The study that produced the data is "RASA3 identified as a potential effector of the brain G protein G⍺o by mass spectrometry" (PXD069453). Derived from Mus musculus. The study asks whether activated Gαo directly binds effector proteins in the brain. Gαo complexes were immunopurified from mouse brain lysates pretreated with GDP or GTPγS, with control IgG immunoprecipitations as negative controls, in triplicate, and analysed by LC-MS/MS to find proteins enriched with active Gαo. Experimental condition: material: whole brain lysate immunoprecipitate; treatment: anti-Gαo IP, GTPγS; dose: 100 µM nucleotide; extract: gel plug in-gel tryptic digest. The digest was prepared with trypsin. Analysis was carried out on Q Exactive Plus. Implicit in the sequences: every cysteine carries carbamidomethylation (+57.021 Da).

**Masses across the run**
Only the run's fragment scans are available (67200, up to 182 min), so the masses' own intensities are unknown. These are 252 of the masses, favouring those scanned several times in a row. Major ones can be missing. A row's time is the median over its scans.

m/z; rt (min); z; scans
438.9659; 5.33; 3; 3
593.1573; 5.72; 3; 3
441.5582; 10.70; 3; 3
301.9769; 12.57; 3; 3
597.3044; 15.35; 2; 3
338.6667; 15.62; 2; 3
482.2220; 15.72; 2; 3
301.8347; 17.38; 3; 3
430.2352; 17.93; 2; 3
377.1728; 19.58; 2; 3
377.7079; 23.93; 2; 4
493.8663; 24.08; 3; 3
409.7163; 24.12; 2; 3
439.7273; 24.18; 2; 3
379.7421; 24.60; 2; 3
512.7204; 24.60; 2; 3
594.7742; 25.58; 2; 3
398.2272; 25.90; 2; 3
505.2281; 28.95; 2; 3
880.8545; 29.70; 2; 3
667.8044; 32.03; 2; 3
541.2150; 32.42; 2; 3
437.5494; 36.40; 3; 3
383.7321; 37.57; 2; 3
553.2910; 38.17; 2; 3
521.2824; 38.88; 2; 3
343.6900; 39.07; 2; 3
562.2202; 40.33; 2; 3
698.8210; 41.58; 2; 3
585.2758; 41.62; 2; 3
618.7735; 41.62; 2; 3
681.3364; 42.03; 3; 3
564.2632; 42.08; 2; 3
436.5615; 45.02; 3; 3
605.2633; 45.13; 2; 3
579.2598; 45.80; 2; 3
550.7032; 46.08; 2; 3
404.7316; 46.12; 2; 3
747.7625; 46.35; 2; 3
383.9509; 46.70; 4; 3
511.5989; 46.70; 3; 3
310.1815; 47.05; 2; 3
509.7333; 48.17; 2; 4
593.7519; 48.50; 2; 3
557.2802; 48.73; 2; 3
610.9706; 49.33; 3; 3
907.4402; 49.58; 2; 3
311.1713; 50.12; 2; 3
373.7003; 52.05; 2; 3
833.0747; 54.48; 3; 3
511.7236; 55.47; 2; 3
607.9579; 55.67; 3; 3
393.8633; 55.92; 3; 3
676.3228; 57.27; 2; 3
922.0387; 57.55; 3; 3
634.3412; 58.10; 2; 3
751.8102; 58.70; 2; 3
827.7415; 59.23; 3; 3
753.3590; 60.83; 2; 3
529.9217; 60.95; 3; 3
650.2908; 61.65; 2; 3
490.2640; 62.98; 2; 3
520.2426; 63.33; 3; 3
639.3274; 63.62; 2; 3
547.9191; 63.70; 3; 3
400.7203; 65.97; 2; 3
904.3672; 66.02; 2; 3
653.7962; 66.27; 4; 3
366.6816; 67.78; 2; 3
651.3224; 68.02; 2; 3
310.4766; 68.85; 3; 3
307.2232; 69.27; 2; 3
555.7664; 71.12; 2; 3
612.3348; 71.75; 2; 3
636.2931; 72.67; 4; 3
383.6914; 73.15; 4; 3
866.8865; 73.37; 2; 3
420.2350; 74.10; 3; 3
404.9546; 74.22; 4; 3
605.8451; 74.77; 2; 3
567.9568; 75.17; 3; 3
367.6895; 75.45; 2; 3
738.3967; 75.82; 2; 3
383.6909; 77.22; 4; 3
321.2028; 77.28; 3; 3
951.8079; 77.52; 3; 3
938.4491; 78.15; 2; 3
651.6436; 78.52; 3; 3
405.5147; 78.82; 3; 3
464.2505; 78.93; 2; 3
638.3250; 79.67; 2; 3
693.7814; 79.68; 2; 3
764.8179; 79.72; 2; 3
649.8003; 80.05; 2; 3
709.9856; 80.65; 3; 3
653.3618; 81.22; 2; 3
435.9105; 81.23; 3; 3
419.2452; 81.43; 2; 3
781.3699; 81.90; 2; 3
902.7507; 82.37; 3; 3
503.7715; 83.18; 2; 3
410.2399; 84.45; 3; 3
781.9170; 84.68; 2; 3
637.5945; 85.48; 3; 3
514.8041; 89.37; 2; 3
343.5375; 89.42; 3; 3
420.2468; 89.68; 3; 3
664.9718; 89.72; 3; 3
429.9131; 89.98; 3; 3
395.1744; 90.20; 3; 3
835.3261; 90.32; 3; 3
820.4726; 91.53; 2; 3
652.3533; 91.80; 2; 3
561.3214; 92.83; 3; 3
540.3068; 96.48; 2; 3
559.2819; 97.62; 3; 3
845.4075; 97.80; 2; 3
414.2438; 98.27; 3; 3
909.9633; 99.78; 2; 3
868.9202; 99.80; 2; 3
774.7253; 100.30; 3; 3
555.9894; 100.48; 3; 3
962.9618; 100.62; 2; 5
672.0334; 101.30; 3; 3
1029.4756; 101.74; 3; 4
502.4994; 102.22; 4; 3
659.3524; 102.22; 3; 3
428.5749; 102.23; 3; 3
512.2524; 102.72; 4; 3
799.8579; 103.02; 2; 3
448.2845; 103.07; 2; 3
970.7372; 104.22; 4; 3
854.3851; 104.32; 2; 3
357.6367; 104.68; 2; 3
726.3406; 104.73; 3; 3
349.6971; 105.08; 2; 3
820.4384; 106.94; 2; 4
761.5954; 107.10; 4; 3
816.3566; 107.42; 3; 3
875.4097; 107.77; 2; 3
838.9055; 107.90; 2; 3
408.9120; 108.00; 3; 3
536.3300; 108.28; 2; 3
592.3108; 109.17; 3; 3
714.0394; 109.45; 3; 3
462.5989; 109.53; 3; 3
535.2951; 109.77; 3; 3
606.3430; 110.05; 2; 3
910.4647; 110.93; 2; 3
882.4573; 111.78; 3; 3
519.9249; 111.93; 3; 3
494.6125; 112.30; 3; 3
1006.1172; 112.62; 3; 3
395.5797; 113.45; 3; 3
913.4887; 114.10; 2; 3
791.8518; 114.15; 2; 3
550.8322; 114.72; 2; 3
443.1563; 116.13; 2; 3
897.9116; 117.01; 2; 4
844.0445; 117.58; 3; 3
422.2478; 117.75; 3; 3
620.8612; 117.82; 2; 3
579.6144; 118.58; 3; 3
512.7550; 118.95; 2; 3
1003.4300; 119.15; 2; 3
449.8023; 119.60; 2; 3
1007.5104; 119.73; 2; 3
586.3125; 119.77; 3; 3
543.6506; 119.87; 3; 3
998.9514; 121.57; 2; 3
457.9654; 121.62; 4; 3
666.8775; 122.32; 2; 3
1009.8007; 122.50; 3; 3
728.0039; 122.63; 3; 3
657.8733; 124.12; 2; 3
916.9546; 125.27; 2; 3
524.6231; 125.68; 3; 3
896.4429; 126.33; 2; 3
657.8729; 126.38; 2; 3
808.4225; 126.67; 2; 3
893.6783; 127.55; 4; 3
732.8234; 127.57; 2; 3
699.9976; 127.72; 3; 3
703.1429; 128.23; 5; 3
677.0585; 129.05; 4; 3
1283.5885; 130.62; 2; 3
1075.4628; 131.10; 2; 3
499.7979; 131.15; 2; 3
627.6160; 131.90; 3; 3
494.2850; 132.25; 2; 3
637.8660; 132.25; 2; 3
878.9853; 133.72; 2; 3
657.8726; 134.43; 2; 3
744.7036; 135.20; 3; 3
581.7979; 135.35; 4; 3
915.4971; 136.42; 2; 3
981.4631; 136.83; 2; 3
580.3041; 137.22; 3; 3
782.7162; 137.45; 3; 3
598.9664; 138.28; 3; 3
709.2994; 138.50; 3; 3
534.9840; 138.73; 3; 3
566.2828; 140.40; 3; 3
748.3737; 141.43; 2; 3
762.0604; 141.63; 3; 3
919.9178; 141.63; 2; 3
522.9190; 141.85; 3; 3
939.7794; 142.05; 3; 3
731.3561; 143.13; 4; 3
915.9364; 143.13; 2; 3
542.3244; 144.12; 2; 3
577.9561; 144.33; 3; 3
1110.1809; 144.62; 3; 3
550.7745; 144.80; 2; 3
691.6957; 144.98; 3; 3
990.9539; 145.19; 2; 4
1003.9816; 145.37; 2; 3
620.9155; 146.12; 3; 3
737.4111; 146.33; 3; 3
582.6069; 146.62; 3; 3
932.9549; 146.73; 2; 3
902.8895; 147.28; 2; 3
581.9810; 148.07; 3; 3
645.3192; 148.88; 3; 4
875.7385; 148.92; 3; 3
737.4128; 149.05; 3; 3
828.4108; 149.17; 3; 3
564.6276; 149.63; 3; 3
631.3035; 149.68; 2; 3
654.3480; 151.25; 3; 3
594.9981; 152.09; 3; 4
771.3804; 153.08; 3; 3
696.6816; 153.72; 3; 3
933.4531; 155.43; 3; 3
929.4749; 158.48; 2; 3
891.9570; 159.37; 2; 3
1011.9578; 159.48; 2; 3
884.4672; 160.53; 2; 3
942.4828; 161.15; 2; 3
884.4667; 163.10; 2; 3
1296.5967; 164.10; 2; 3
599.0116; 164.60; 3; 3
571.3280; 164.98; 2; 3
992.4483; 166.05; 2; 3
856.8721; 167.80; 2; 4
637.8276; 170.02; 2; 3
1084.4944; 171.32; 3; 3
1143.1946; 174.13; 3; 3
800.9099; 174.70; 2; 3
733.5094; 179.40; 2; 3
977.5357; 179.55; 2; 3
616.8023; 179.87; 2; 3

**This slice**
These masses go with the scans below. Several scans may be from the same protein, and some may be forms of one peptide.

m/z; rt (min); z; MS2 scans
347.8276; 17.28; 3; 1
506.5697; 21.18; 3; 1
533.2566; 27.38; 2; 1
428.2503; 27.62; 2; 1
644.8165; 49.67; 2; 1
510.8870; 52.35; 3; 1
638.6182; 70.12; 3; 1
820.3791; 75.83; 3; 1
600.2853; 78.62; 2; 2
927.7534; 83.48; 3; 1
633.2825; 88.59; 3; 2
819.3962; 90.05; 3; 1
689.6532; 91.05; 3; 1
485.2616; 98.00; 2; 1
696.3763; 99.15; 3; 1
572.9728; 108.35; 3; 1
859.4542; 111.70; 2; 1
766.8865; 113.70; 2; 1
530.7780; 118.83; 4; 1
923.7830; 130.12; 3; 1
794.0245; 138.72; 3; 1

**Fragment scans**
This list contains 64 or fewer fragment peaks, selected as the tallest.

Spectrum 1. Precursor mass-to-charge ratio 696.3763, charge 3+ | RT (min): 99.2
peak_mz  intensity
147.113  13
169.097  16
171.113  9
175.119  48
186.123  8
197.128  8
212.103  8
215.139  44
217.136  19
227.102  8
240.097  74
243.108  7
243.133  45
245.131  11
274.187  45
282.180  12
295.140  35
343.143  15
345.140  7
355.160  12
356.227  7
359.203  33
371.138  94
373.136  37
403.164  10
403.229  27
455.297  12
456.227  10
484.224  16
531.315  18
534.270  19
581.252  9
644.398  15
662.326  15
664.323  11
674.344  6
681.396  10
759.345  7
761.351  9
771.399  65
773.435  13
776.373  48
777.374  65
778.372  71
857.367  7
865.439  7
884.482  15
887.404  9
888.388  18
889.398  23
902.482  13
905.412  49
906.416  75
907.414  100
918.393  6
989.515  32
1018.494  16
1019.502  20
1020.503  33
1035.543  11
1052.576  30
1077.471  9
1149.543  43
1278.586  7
Assignment: VAGKVPEPEQPALPSLDPSR
Confidence: confident
Protein: Protein phosphatase 1 regulatory subunit 12C (Ppp1r12c, Q3UMT1)
Peaks accounted for:
175.119,y_1
359.203,y_3
674.344,y_6
771.399,y_7
884.482,y_8
1052.576,y_10
171.113,b_2
356.227,b_4
455.297,b_5
681.396,b_7
1035.543,b_10

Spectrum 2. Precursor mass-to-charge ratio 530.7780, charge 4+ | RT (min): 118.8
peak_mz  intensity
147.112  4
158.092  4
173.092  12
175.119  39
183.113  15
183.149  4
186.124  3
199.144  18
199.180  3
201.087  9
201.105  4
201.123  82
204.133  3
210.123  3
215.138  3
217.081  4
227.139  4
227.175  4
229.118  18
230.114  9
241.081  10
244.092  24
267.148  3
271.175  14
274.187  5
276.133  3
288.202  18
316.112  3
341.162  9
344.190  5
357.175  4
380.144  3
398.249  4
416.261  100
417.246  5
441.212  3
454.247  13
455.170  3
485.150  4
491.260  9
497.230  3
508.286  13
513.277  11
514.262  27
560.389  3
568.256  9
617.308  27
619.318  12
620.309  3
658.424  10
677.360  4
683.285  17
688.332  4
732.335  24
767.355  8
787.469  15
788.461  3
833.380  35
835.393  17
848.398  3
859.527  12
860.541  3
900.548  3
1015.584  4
Assignment: KSQFQVEEEDIEKLEIR
Confidence: confident
Protein: Ras GTPase-activating protein 2 (Rasa2, P58069)
Peaks accounted for:
175.119,y_1
288.202,y_2
417.246,y_3
658.424,y_5
787.469,y_6
900.548,y_7
1015.584,y_8
508.286,y_8²⁺
344.190,b_3
491.260,b_4
619.318,b_5
158.092,y_1-NH3
271.175,y_2-NH3

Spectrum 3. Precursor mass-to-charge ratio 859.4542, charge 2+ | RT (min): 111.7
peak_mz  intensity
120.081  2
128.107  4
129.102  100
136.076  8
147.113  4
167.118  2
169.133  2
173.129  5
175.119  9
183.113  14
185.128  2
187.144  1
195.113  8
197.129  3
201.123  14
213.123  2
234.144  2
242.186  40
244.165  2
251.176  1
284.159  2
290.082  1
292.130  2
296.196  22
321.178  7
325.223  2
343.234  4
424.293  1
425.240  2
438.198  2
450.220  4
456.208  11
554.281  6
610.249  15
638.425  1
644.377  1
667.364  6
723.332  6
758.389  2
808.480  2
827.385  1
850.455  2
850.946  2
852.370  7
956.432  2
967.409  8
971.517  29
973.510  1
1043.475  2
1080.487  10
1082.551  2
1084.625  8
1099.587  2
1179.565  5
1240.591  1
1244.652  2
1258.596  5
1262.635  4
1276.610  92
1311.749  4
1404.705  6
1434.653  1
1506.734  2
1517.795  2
Assignment: VTLKPVLDEICESSK
Confidence: confident
Protein: Ras GTPase-activating protein 2 (Rasa2, P58069)
Peaks accounted for:
147.113,y_1
234.144,y_2
321.178,y_3
450.220,y_4
610.249,y_5
723.332,y_6
852.370,y_7
967.409,y_8
1080.487,y_9
1179.565,y_10
1276.610,y_11
1404.705,y_12
1517.795,y_13
201.123,b_2
638.425,b_6
129.102,y_1-H2O
1258.596,y_11-H2O
183.113,b_2-H2O
296.196,b_3-H2O
424.293,b_4-H2O
173.129,a_2
850.455,precursor-H2O²⁺
850.946,precursor-NH3²⁺
169.133,internal PV-CO
197.129,internal PV
242.186,internal LK
290.082,internal CE
325.223,internal KPV
343.234,internal TLK
425.240,internal PVLD
554.281,internal PVLDE
667.364,internal PVLDEI

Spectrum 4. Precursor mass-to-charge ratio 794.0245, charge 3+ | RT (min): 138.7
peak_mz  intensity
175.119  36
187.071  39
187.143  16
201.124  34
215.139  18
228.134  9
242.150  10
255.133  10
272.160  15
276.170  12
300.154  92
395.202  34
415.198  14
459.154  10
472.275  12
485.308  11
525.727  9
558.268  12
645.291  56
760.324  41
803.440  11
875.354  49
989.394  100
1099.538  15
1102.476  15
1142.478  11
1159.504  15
Assignment: FKLDWLGNCSGLNDDSYGYR
Confidence: confident
Protein: Sodium/potassium-transporting ATPase subunit beta-1 (Atp1b1, P14094)
Peaks accounted for:
175.119,y_1
395.202,y_3
558.268,y_4
645.291,y_5
760.324,y_6
875.354,y_7
989.394,y_8
1102.476,y_9
1159.504,y_10
276.170,b_2
803.440,b_6
1142.478,y_10-NH3
228.134,internal LN
415.198,internal LDW

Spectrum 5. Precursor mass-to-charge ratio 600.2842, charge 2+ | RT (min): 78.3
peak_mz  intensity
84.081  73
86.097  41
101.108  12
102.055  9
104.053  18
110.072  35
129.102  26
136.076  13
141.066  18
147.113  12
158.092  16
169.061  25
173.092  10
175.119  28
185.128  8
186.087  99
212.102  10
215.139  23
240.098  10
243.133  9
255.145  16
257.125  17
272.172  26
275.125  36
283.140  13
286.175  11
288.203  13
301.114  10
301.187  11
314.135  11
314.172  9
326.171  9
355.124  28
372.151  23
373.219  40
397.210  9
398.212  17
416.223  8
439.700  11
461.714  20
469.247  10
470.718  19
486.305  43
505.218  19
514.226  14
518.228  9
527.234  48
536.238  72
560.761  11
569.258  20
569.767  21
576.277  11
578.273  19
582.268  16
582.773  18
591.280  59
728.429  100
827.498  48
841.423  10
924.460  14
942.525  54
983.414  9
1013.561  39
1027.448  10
Assignment: no peptide assigned
Seems to contain ions of: ANADVEIITPR [z=2] - y_1 175.119, b_2 186.087, b_3 257.125, y_2 272.172, b_4 372.151, y_3 373.219, y_4 486.305, y_6 728.429, y_7 827.498, y_8 942.525, y_9 1013.561

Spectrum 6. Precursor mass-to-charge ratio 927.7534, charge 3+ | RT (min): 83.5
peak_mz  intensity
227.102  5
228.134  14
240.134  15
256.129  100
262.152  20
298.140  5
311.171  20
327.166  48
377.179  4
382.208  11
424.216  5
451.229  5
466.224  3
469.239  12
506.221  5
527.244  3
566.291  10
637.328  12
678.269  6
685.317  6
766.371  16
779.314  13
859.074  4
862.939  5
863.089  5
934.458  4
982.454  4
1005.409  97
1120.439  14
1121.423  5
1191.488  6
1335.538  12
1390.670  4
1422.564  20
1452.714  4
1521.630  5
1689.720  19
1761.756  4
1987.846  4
Assignment: [Acetyl]-AAAAPAAAASPEAPAVSGSADPETGDEDSR
Confidence: confident
Protein: Ras GTPase-activating protein 2 (Rasa2, P58069)
Peaks accounted for:
262.152,y_2
377.179,y_3
506.221,y_4
678.269,y_6
779.314,y_7
1005.409,y_9
1120.439,y_10
1191.488,y_11
1335.538,y_13
1422.564,y_14
1521.630,y_15
1689.720,y_17
256.129,b_3
327.166,b_4
424.216,b_5
566.291,b_7
637.328,b_8
228.134,a_3
227.102,internal PE
240.134,internal AAP
298.140,internal PEA
311.171,internal AAAP
382.208,internal PAAAA
469.239,internal PAAAAS

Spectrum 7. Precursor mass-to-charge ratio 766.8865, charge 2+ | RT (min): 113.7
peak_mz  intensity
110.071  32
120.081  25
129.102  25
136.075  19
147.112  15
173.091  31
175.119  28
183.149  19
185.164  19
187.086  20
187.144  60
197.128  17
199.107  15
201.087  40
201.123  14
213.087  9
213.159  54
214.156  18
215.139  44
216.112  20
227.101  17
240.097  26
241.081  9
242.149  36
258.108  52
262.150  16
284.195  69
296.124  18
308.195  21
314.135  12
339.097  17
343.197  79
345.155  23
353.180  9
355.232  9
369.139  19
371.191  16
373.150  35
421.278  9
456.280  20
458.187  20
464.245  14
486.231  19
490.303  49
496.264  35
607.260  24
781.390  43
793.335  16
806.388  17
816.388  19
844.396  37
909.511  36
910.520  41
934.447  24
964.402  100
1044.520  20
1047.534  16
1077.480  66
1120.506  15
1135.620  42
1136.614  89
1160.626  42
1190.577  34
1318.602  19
Assignment: TIQIIGNWGCQSR
Confidence: confident
Protein: Ras GTPase-activating protein 2 (Rasa2, P58069)
Peaks accounted for:
175.119,y_1
262.150,y_2
607.260,y_5
793.335,y_6
964.402,y_8
1077.480,y_9
1190.577,y_10
215.139,b_2
343.197,b_3
456.280,b_4
197.128,b_2-H2O
187.144,a_2
284.195,internal IIG
355.232,internal IQI

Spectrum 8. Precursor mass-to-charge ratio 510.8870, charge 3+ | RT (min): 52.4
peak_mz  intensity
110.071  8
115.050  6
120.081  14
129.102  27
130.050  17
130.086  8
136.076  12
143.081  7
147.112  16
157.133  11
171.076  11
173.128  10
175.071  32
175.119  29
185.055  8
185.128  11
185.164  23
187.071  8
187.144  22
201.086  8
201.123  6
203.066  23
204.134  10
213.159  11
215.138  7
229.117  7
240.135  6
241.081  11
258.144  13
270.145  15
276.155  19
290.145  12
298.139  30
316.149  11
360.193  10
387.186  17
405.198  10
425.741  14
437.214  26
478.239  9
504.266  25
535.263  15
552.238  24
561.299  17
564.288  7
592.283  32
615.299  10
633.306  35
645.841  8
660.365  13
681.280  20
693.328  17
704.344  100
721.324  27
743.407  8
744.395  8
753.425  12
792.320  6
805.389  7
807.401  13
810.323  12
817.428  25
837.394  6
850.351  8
Assignment: RFSSGGEEEDFDR
Confidence: confident
Protein: Actin-binding LIM protein 3 (Ablim3, Q69ZX8)
Peaks accounted for:
175.119,y_1
290.145,y_2
437.214,y_3
552.238,y_4
681.280,y_5
810.323,y_6
478.239,b_4
535.263,b_5
592.283,b_6
721.324,b_7
792.320,y_6-H2O
564.288,a_6
693.328,a_7
120.081,immonium F

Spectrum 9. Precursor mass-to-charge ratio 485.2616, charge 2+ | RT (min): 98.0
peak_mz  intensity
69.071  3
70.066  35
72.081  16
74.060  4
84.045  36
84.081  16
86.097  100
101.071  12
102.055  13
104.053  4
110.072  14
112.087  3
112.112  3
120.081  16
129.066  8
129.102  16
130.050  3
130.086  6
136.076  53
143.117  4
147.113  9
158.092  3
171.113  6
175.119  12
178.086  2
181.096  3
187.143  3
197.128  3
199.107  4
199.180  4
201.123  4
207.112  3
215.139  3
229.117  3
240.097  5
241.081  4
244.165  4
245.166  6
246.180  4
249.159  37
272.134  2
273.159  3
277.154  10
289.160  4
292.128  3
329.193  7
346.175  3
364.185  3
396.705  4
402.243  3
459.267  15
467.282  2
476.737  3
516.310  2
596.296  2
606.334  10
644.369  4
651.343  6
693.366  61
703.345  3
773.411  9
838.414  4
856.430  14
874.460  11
Assignment: IYSFGLGGR
Confidence: confident
Protein: Sortilin (Sort1, Q6PHU5)
Peaks accounted for:
175.119,y_1
289.160,y_3
402.243,y_4
459.267,y_5
606.334,y_6
693.366,y_7
856.430,y_8
277.154,b_2
364.185,b_3
158.092,y_1-NH3
272.134,y_3-NH3
838.414,y_8-H2O
346.175,b_3-H2O
249.159,a_2
143.117,internal GL-CO
171.113,internal GL
292.128,internal SFG
86.097,immonium L/I
112.087,immonium R-NH3
120.081,immonium F
136.076,immonium Y

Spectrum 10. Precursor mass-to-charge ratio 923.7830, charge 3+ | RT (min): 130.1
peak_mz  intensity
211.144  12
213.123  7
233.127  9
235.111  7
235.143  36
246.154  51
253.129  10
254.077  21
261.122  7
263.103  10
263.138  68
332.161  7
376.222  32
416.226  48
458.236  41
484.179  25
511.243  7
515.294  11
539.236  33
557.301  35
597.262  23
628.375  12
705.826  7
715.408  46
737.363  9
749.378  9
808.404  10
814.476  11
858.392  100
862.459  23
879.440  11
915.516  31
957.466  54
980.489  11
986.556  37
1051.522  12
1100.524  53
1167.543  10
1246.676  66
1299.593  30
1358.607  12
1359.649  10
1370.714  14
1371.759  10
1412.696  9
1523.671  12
Assignment: ACHGLPLINGQSCDPYATVSLVGPSR
Confidence: fairly confident
Protein: Ras GTPase-activating protein 2 (Rasa2, P58069)
Peaks accounted for:
416.226,y_4
515.294,y_5
628.375,y_6
715.408,y_7
814.476,y_8
915.516,y_9
986.556,y_10
1246.676,y_12
539.236,b_5
749.378,b_7
862.459,b_8
1523.671,b_14
511.243,a_5
332.161,internal PYA

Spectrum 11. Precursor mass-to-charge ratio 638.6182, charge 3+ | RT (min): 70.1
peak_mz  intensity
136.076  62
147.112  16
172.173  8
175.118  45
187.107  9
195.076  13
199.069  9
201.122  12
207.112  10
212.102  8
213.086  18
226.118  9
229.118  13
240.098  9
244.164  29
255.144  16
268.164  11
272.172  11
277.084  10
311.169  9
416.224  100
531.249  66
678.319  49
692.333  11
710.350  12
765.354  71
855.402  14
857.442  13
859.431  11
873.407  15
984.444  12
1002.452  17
Assignment: EALHTTGYEM[Oxidation]SFN[Deamidated]GSPR
Confidence: confident
Protein: Actin-binding LIM protein 3 (Ablim3, Q69ZX8)
Peaks accounted for:
175.118,y_1
272.172,y_2
416.224,y_4
531.249,y_5
678.319,y_6
765.354,y_7
226.118,b_4²⁺
710.350,b_7
873.407,b_8
1002.452,b_9
255.144,y_2-NH3
692.333,b_7-H2O
855.402,b_8-H2O
984.444,b_9-H2O
277.084,internal EM[Oxidation]
136.076,immonium Y

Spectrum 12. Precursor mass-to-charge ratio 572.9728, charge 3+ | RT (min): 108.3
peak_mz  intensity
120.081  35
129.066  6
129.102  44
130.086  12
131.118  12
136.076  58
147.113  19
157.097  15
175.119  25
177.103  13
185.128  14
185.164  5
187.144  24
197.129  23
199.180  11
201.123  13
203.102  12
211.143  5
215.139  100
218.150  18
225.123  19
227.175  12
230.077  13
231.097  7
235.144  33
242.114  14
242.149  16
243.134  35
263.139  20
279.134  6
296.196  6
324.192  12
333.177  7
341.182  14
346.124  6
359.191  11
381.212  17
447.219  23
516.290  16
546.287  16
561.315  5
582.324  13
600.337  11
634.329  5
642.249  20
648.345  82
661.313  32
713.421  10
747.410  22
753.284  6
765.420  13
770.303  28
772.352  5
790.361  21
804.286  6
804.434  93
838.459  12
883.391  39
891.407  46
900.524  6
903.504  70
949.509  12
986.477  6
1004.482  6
Assignment: IQSATVLLTEDVNDAK
Confidence: confident
Protein: F-box only protein 22 (Fbxo22, Q78JE5)
Peaks accounted for:
147.113,y_1
218.150,y_2
333.177,y_3
447.219,y_4
546.287,y_5
661.313,y_6
790.361,y_7
891.407,y_8
1004.482,y_9
242.149,b_2
600.337,b_6
713.421,b_7
129.102,y_1-H2O
130.086,y_1-NH3
201.123,y_2-NH3
772.352,y_7-H2O
986.477,y_9-H2O
225.123,b_2-NH3
582.324,b_6-H2O
346.124,internal TED
359.191,internal SATV

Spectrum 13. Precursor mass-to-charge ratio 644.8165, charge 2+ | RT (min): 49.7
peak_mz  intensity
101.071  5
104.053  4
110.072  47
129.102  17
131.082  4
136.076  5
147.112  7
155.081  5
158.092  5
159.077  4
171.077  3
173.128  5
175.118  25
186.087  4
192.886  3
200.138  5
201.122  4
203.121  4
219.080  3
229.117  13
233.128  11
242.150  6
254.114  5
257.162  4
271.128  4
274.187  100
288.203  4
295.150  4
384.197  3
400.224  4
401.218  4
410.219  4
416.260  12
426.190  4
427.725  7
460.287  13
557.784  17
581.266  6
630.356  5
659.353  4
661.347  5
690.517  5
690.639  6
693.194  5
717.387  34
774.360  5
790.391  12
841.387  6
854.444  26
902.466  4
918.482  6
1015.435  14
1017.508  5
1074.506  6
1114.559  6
Assignment: SSPYHSQLDVR
Confidence: confident
Protein: Actin-binding LIM protein 3 (Ablim3, Q69ZX8)
Peaks accounted for:
175.118,y_1
274.187,y_2
630.356,y_5
717.387,y_6
854.444,y_7
427.725,y_7²⁺
1017.508,y_8
1114.559,y_9
557.784,y_9²⁺
158.092,y_1-NH3
257.162,y_2-NH3
254.114,b_3-H2O
201.122,internal LD-CO
229.117,internal LD
242.150,internal QL
101.071,immonium Q
110.072,immonium H
136.076,immonium Y

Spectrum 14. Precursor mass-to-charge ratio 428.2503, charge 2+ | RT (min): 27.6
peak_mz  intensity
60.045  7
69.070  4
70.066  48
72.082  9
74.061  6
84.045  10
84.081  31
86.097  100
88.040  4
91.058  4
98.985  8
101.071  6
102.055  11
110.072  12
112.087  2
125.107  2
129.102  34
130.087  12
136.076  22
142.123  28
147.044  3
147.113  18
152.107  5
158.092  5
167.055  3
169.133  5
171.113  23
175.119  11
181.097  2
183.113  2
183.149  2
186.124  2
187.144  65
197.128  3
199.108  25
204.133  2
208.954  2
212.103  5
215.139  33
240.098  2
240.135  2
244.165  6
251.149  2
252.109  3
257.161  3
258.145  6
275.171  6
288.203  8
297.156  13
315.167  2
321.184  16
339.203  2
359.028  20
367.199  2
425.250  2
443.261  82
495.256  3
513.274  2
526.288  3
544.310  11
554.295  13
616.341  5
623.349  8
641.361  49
Assignment: ITPTPAQK
Confidence: confident
Protein: Protein phosphatase 1 regulatory subunit 12C (Ppp1r12c, Q3UMT1)
Peaks accounted for:
147.113,y_1
275.171,y_2
443.261,y_4
544.310,y_5
641.361,y_6
321.184,y_6²⁺
215.139,b_2
129.102,y_1-H2O
130.087,y_1-NH3
257.161,y_2-H2O
258.145,y_2-NH3
425.250,y_4-H2O
623.349,y_6-H2O
197.128,b_2-H2O
187.144,a_2
171.113,internal TP-CO
181.097,internal TP-H2O
199.108,internal TP
297.156,internal PAQ
367.199,internal PTPA
495.256,internal PTPAQ
70.066,immonium P
74.061,immonium T
84.045,immonium Q-NH3
84.081,immonium K-NH3
86.097,immonium L/I
101.071,immonium Q

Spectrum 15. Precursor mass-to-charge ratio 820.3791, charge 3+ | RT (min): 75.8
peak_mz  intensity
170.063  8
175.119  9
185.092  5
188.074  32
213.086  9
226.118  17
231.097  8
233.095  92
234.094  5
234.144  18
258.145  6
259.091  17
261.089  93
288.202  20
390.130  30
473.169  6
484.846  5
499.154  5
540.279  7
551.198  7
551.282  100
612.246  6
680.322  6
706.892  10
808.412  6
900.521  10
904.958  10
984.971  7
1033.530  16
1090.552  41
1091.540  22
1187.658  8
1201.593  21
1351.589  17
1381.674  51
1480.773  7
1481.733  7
Assignment: MEETCGSIAVYQGPQKEPGYSK
Confidence: confident
Protein: Ras GTPase-activating protein 2 (Rasa2, P58069)
Peaks accounted for:
234.144,y_2
551.282,y_5
680.322,y_6
808.412,y_7
1033.530,y_9
1090.552,y_10
1381.674,y_12
904.958,y_17²⁺
984.971,y_18²⁺
261.089,b_2
390.130,b_3
1201.593,y_11-NH3
473.169,b_4-H2O
233.095,a_2
213.086,internal ET-H2O
226.118,internal PQ
231.097,internal ET
258.145,internal KE
259.091,internal EE

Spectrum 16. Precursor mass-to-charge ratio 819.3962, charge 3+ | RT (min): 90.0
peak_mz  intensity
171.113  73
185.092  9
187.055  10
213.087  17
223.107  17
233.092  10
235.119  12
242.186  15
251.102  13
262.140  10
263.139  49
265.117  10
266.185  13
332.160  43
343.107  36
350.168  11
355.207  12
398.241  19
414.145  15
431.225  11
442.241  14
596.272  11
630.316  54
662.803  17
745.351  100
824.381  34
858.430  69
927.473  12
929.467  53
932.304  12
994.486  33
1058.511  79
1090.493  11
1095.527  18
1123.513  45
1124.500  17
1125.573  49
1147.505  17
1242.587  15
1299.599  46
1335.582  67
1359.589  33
Assignment: YSVLQQHAEADGVEALDSTSHAK
Confidence: confident
Protein: Sortilin (Sort1, Q6PHU5)
Peaks accounted for:
355.207,y_3
442.241,y_4
630.316,y_6
745.351,y_7
858.430,y_8
929.467,y_9
1058.511,y_10
251.102,b_2
350.168,b_3
927.473,b_8
1242.587,b_11
1299.599,b_12
263.139,y_5-H2O²⁺
233.092,b_2-H2O
332.160,b_3-H2O
223.107,a_2

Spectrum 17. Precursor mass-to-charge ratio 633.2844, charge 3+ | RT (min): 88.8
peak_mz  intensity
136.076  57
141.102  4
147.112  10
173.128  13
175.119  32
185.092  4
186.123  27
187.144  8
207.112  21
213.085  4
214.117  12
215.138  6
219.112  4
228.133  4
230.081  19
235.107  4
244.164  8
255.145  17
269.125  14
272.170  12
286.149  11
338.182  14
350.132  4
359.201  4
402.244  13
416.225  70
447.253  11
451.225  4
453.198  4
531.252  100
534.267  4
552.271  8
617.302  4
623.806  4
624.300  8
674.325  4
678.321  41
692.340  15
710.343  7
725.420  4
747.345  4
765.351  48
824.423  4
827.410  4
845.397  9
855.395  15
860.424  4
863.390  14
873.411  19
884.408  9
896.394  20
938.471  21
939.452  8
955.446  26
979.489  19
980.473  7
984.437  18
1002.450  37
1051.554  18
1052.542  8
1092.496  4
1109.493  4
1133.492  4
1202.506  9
Against scan 11, this peptide measures about 16.00 Da lighter. Shared peaks include scan 11's b_8, b_9, y_1, y_2, y_4, y_5, y_6 and y_7.
Assignment: EALHTTGYEMSFN[Deamidated]GSPR
Confidence: confident
Protein: Actin-binding LIM protein 3 (Ablim3, Q69ZX8)
Peaks accounted for:
175.119,y_1
272.170,y_2
359.201,y_3
416.225,y_4
531.252,y_5
678.321,y_6
765.351,y_7
896.394,y_8
451.225,b_4
552.271,b_5
710.343,b_7
873.411,b_8
1002.450,b_9
1133.492,b_10
255.145,y_2-NH3
747.345,y_7-H2O
534.267,b_5-H2O
692.340,b_7-H2O
855.395,b_8-H2O
984.437,b_9-H2O
1202.506,b_11-H2O
185.092,internal SP
207.112,internal SF-CO
235.107,internal SF
350.132,internal GYE
136.076,immonium Y

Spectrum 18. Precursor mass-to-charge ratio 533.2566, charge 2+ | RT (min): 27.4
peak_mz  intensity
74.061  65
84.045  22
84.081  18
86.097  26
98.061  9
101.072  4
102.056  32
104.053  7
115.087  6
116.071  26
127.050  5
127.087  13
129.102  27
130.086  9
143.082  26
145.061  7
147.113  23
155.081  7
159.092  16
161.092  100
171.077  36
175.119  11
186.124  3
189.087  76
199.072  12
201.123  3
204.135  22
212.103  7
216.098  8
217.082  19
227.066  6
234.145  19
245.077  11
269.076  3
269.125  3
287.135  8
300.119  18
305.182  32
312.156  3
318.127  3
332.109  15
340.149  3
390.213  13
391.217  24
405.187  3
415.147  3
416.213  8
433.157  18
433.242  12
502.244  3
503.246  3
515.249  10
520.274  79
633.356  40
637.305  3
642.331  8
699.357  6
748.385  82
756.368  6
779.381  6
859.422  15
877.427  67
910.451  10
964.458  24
Assignment: TSEDISQASK
Confidence: confident
Protein: Actin-binding LIM protein 3 (Ablim3, Q69ZX8)
Peaks accounted for:
147.113,y_1
234.145,y_2
305.182,y_3
433.242,y_4
520.274,y_5
633.356,y_6
748.385,y_7
877.427,y_8
964.458,y_9
189.087,b_2
318.127,b_3
433.157,b_4
129.102,y_1-H2O
130.086,y_1-NH3
416.213,y_4-NH3
503.246,y_5-NH3
859.422,y_8-H2O
171.077,b_2-H2O
300.119,b_3-H2O
415.147,b_4-H2O
74.061,a_1
161.092,a_2
199.072,internal SE-H2O
201.123,internal IS
216.098,internal SQ
217.082,internal SE
227.066,internal ED-H2O
245.077,internal ED
269.125,internal SQA-H2O
287.135,internal SQA
332.109,internal SED
84.045,immonium E-H2O
84.081,immonium K-NH3
86.097,immonium L/I
101.072,immonium Q
102.056,immonium E

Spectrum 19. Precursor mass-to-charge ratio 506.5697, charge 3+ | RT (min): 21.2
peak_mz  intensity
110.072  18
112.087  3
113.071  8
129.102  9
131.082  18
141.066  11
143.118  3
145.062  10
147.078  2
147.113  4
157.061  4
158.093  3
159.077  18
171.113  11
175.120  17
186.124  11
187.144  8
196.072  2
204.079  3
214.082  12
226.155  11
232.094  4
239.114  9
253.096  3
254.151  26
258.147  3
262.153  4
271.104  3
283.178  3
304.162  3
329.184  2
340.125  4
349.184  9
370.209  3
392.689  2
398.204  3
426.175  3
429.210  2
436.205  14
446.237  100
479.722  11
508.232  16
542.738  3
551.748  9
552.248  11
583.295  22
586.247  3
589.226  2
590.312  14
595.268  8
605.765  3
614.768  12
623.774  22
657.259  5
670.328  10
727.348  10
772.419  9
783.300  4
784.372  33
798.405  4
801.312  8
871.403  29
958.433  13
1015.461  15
Assignment: GTLGSSGSSGGSHPSSR
Confidence: confident
Protein: Abl interactor 2 (Abi2, A0A087WRS3)
Peaks accounted for:
175.120,y_1
262.153,y_2
349.184,y_3
446.237,y_4
583.295,y_5
670.328,y_6
727.348,y_7
784.372,y_8
392.689,y_8²⁺
871.403,y_9
436.205,y_9²⁺
958.433,y_10
479.722,y_10²⁺
1015.461,y_11
508.232,y_11²⁺
551.748,y_12²⁺
595.268,y_13²⁺
623.774,y_14²⁺
159.077,b_2
329.184,b_4
158.093,y_1-NH3
429.210,y_4-NH3
542.738,y_12-H2O²⁺
614.768,y_14-H2O²⁺
141.066,b_2-H2O
254.151,b_3-H2O
398.204,b_5-H2O
131.082,a_2
143.118,internal LG-CO
145.062,internal GS
171.113,internal LG
214.082,internal GSS-H2O
232.094,internal GSS
258.147,internal LGS
110.072,immonium H
112.087,immonium R-NH3
552.248,y_12²⁺+i

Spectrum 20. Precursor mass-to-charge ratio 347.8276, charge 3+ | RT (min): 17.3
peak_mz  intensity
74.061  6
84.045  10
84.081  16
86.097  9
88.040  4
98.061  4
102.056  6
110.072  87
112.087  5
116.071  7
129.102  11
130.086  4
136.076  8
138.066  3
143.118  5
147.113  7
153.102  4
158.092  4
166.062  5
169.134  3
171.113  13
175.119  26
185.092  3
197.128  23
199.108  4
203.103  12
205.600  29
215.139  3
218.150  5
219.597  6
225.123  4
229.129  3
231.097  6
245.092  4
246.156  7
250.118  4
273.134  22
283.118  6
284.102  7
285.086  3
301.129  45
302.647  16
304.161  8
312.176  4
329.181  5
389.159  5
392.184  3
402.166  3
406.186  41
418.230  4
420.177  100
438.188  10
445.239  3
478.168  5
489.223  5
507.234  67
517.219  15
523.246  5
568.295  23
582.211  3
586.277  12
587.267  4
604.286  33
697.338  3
Assignment: HYHPTCAR
Confidence: confident
Protein: Actin-binding LIM protein 3 (Ablim3, Q69ZX8)
Peaks accounted for:
175.119,y_1
246.156,y_2
406.186,y_3
507.234,y_4
604.286,y_5
302.647,y_5²⁺
301.129,b_2
438.188,b_3
219.597,b_3²⁺
158.092,y_1-NH3
229.129,y_2-NH3
389.159,y_3-NH3
489.223,y_4-H2O
586.277,y_5-H2O
283.118,b_2-H2O
420.177,b_3-H2O
273.134,a_2
171.113,internal PT-CO
199.108,internal PT
74.061,immonium T
110.072,immonium H
112.087,immonium R-NH3
136.076,immonium Y

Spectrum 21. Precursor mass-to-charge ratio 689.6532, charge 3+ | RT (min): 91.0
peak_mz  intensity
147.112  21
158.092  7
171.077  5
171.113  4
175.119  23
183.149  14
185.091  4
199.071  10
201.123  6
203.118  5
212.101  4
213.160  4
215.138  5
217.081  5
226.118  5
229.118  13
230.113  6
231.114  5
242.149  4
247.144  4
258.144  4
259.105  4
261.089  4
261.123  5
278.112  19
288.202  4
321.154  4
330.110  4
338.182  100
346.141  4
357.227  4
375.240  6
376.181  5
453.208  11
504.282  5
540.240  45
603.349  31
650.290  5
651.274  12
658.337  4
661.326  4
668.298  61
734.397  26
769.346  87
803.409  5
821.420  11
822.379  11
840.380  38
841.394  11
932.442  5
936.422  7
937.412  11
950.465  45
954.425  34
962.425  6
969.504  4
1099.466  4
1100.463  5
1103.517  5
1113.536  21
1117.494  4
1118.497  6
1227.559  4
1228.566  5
Assignment: KFVEVMSEYNATQSDYR
Confidence: confident
Protein: Syntaxin-1A (Stx1a, O35526)
Peaks accounted for:
175.119,y_1
338.182,y_2
453.208,y_3
540.240,y_4
668.298,y_5
769.346,y_6
840.380,y_7
954.425,y_8
1117.494,y_9
375.240,b_3
504.282,b_4
603.349,b_5
734.397,b_6
821.420,b_7
950.465,b_8
1113.536,b_9
1227.559,b_10
158.092,y_1-NH3
321.154,y_2-NH3
650.290,y_5-H2O
651.274,y_5-NH3
822.379,y_7-H2O
936.422,y_8-H2O
1099.466,y_9-H2O
1100.463,y_9-NH3
357.227,b_3-H2O
803.409,b_7-H2O
932.442,b_8-H2O
199.071,internal SE-H2O
201.123,internal VE-CO
212.101,internal TQ-H2O
217.081,internal SE
229.118,internal VE
230.113,internal TQ
231.114,internal VM
247.144,internal FV
278.112,internal YN
1228.566,b_10+i

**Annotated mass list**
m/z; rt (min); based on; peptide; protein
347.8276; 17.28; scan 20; HYHPTCAR; Ablim3
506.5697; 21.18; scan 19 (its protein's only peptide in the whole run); GTLGSSGSSGGSHPSSR; Abi2 (rests on one peptide)
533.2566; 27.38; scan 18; TSEDISQASK; Ablim3
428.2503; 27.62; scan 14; ITPTPAQK; Ppp1r12c
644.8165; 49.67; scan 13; SSPYHSQLDVR; Ablim3
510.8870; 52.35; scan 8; RFSSGGEEEDFDR; Ablim3
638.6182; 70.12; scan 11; EALHTTGYEM[Oxidation]SFN[Deamidated]GSPR; Ablim3
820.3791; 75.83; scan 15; MEETCGSIAVYQGPQKEPGYSK; Rasa2
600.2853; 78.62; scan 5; unassigned; -
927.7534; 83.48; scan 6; [Acetyl]-AAAAPAAAASPEAPAVSGSADPETGDEDSR; Rasa2
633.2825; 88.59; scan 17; EALHTTGYEMSFN[Deamidated]GSPR; Ablim3
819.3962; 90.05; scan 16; YSVLQQHAEADGVEALDSTSHAK; Sort1
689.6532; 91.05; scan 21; KFVEVMSEYNATQSDYR; Stx1a
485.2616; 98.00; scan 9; IYSFGLGGR; Sort1
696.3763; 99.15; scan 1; VAGKVPEPEQPALPSLDPSR; Ppp1r12c
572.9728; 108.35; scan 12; IQSATVLLTEDVNDAK; Fbxo22
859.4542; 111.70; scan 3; VTLKPVLDEICESSK; Rasa2
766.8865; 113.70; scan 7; TIQIIGNWGCQSR; Rasa2
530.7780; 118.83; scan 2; KSQFQVEEEDIEKLEIR; Rasa2
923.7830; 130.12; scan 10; ACHGLPLINGQSCDPYATVSLVGPSR; Rasa2
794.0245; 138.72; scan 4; FKLDWLGNCSGLNDDSYGYR; Atp1b1

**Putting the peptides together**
- Scans 1 and 14: 2 peptides of Protein phosphatase 1 regulatory subunit 12C (Ppp1r12c, Q3UMT1). These scans cover residues 473-480 and 574-593 of its 782 residues.
- Scans 2, 3, 6, 7, 10 and 15: 6 peptides of Ras GTPase-activating protein 2 (Rasa2, P58069). These scans cover residues 2-31, 178-203, 237-253, 419-433, 543-555 and 774-795 of its 847 residues.
- Scans 8, 11, 13, 17, 18 and 20: 5 peptides of Actin-binding LIM protein 3 (Ablim3, Q69ZX8). These scans cover residues 228-235, 407-417, 460-469, 500-512 and 552-568 of its 682 residues.
- Scans 9 and 16: 2 peptides of Sortilin (Sort1, Q6PHU5). These scans cover residues 301-309 and 790-812 of its 825 residues.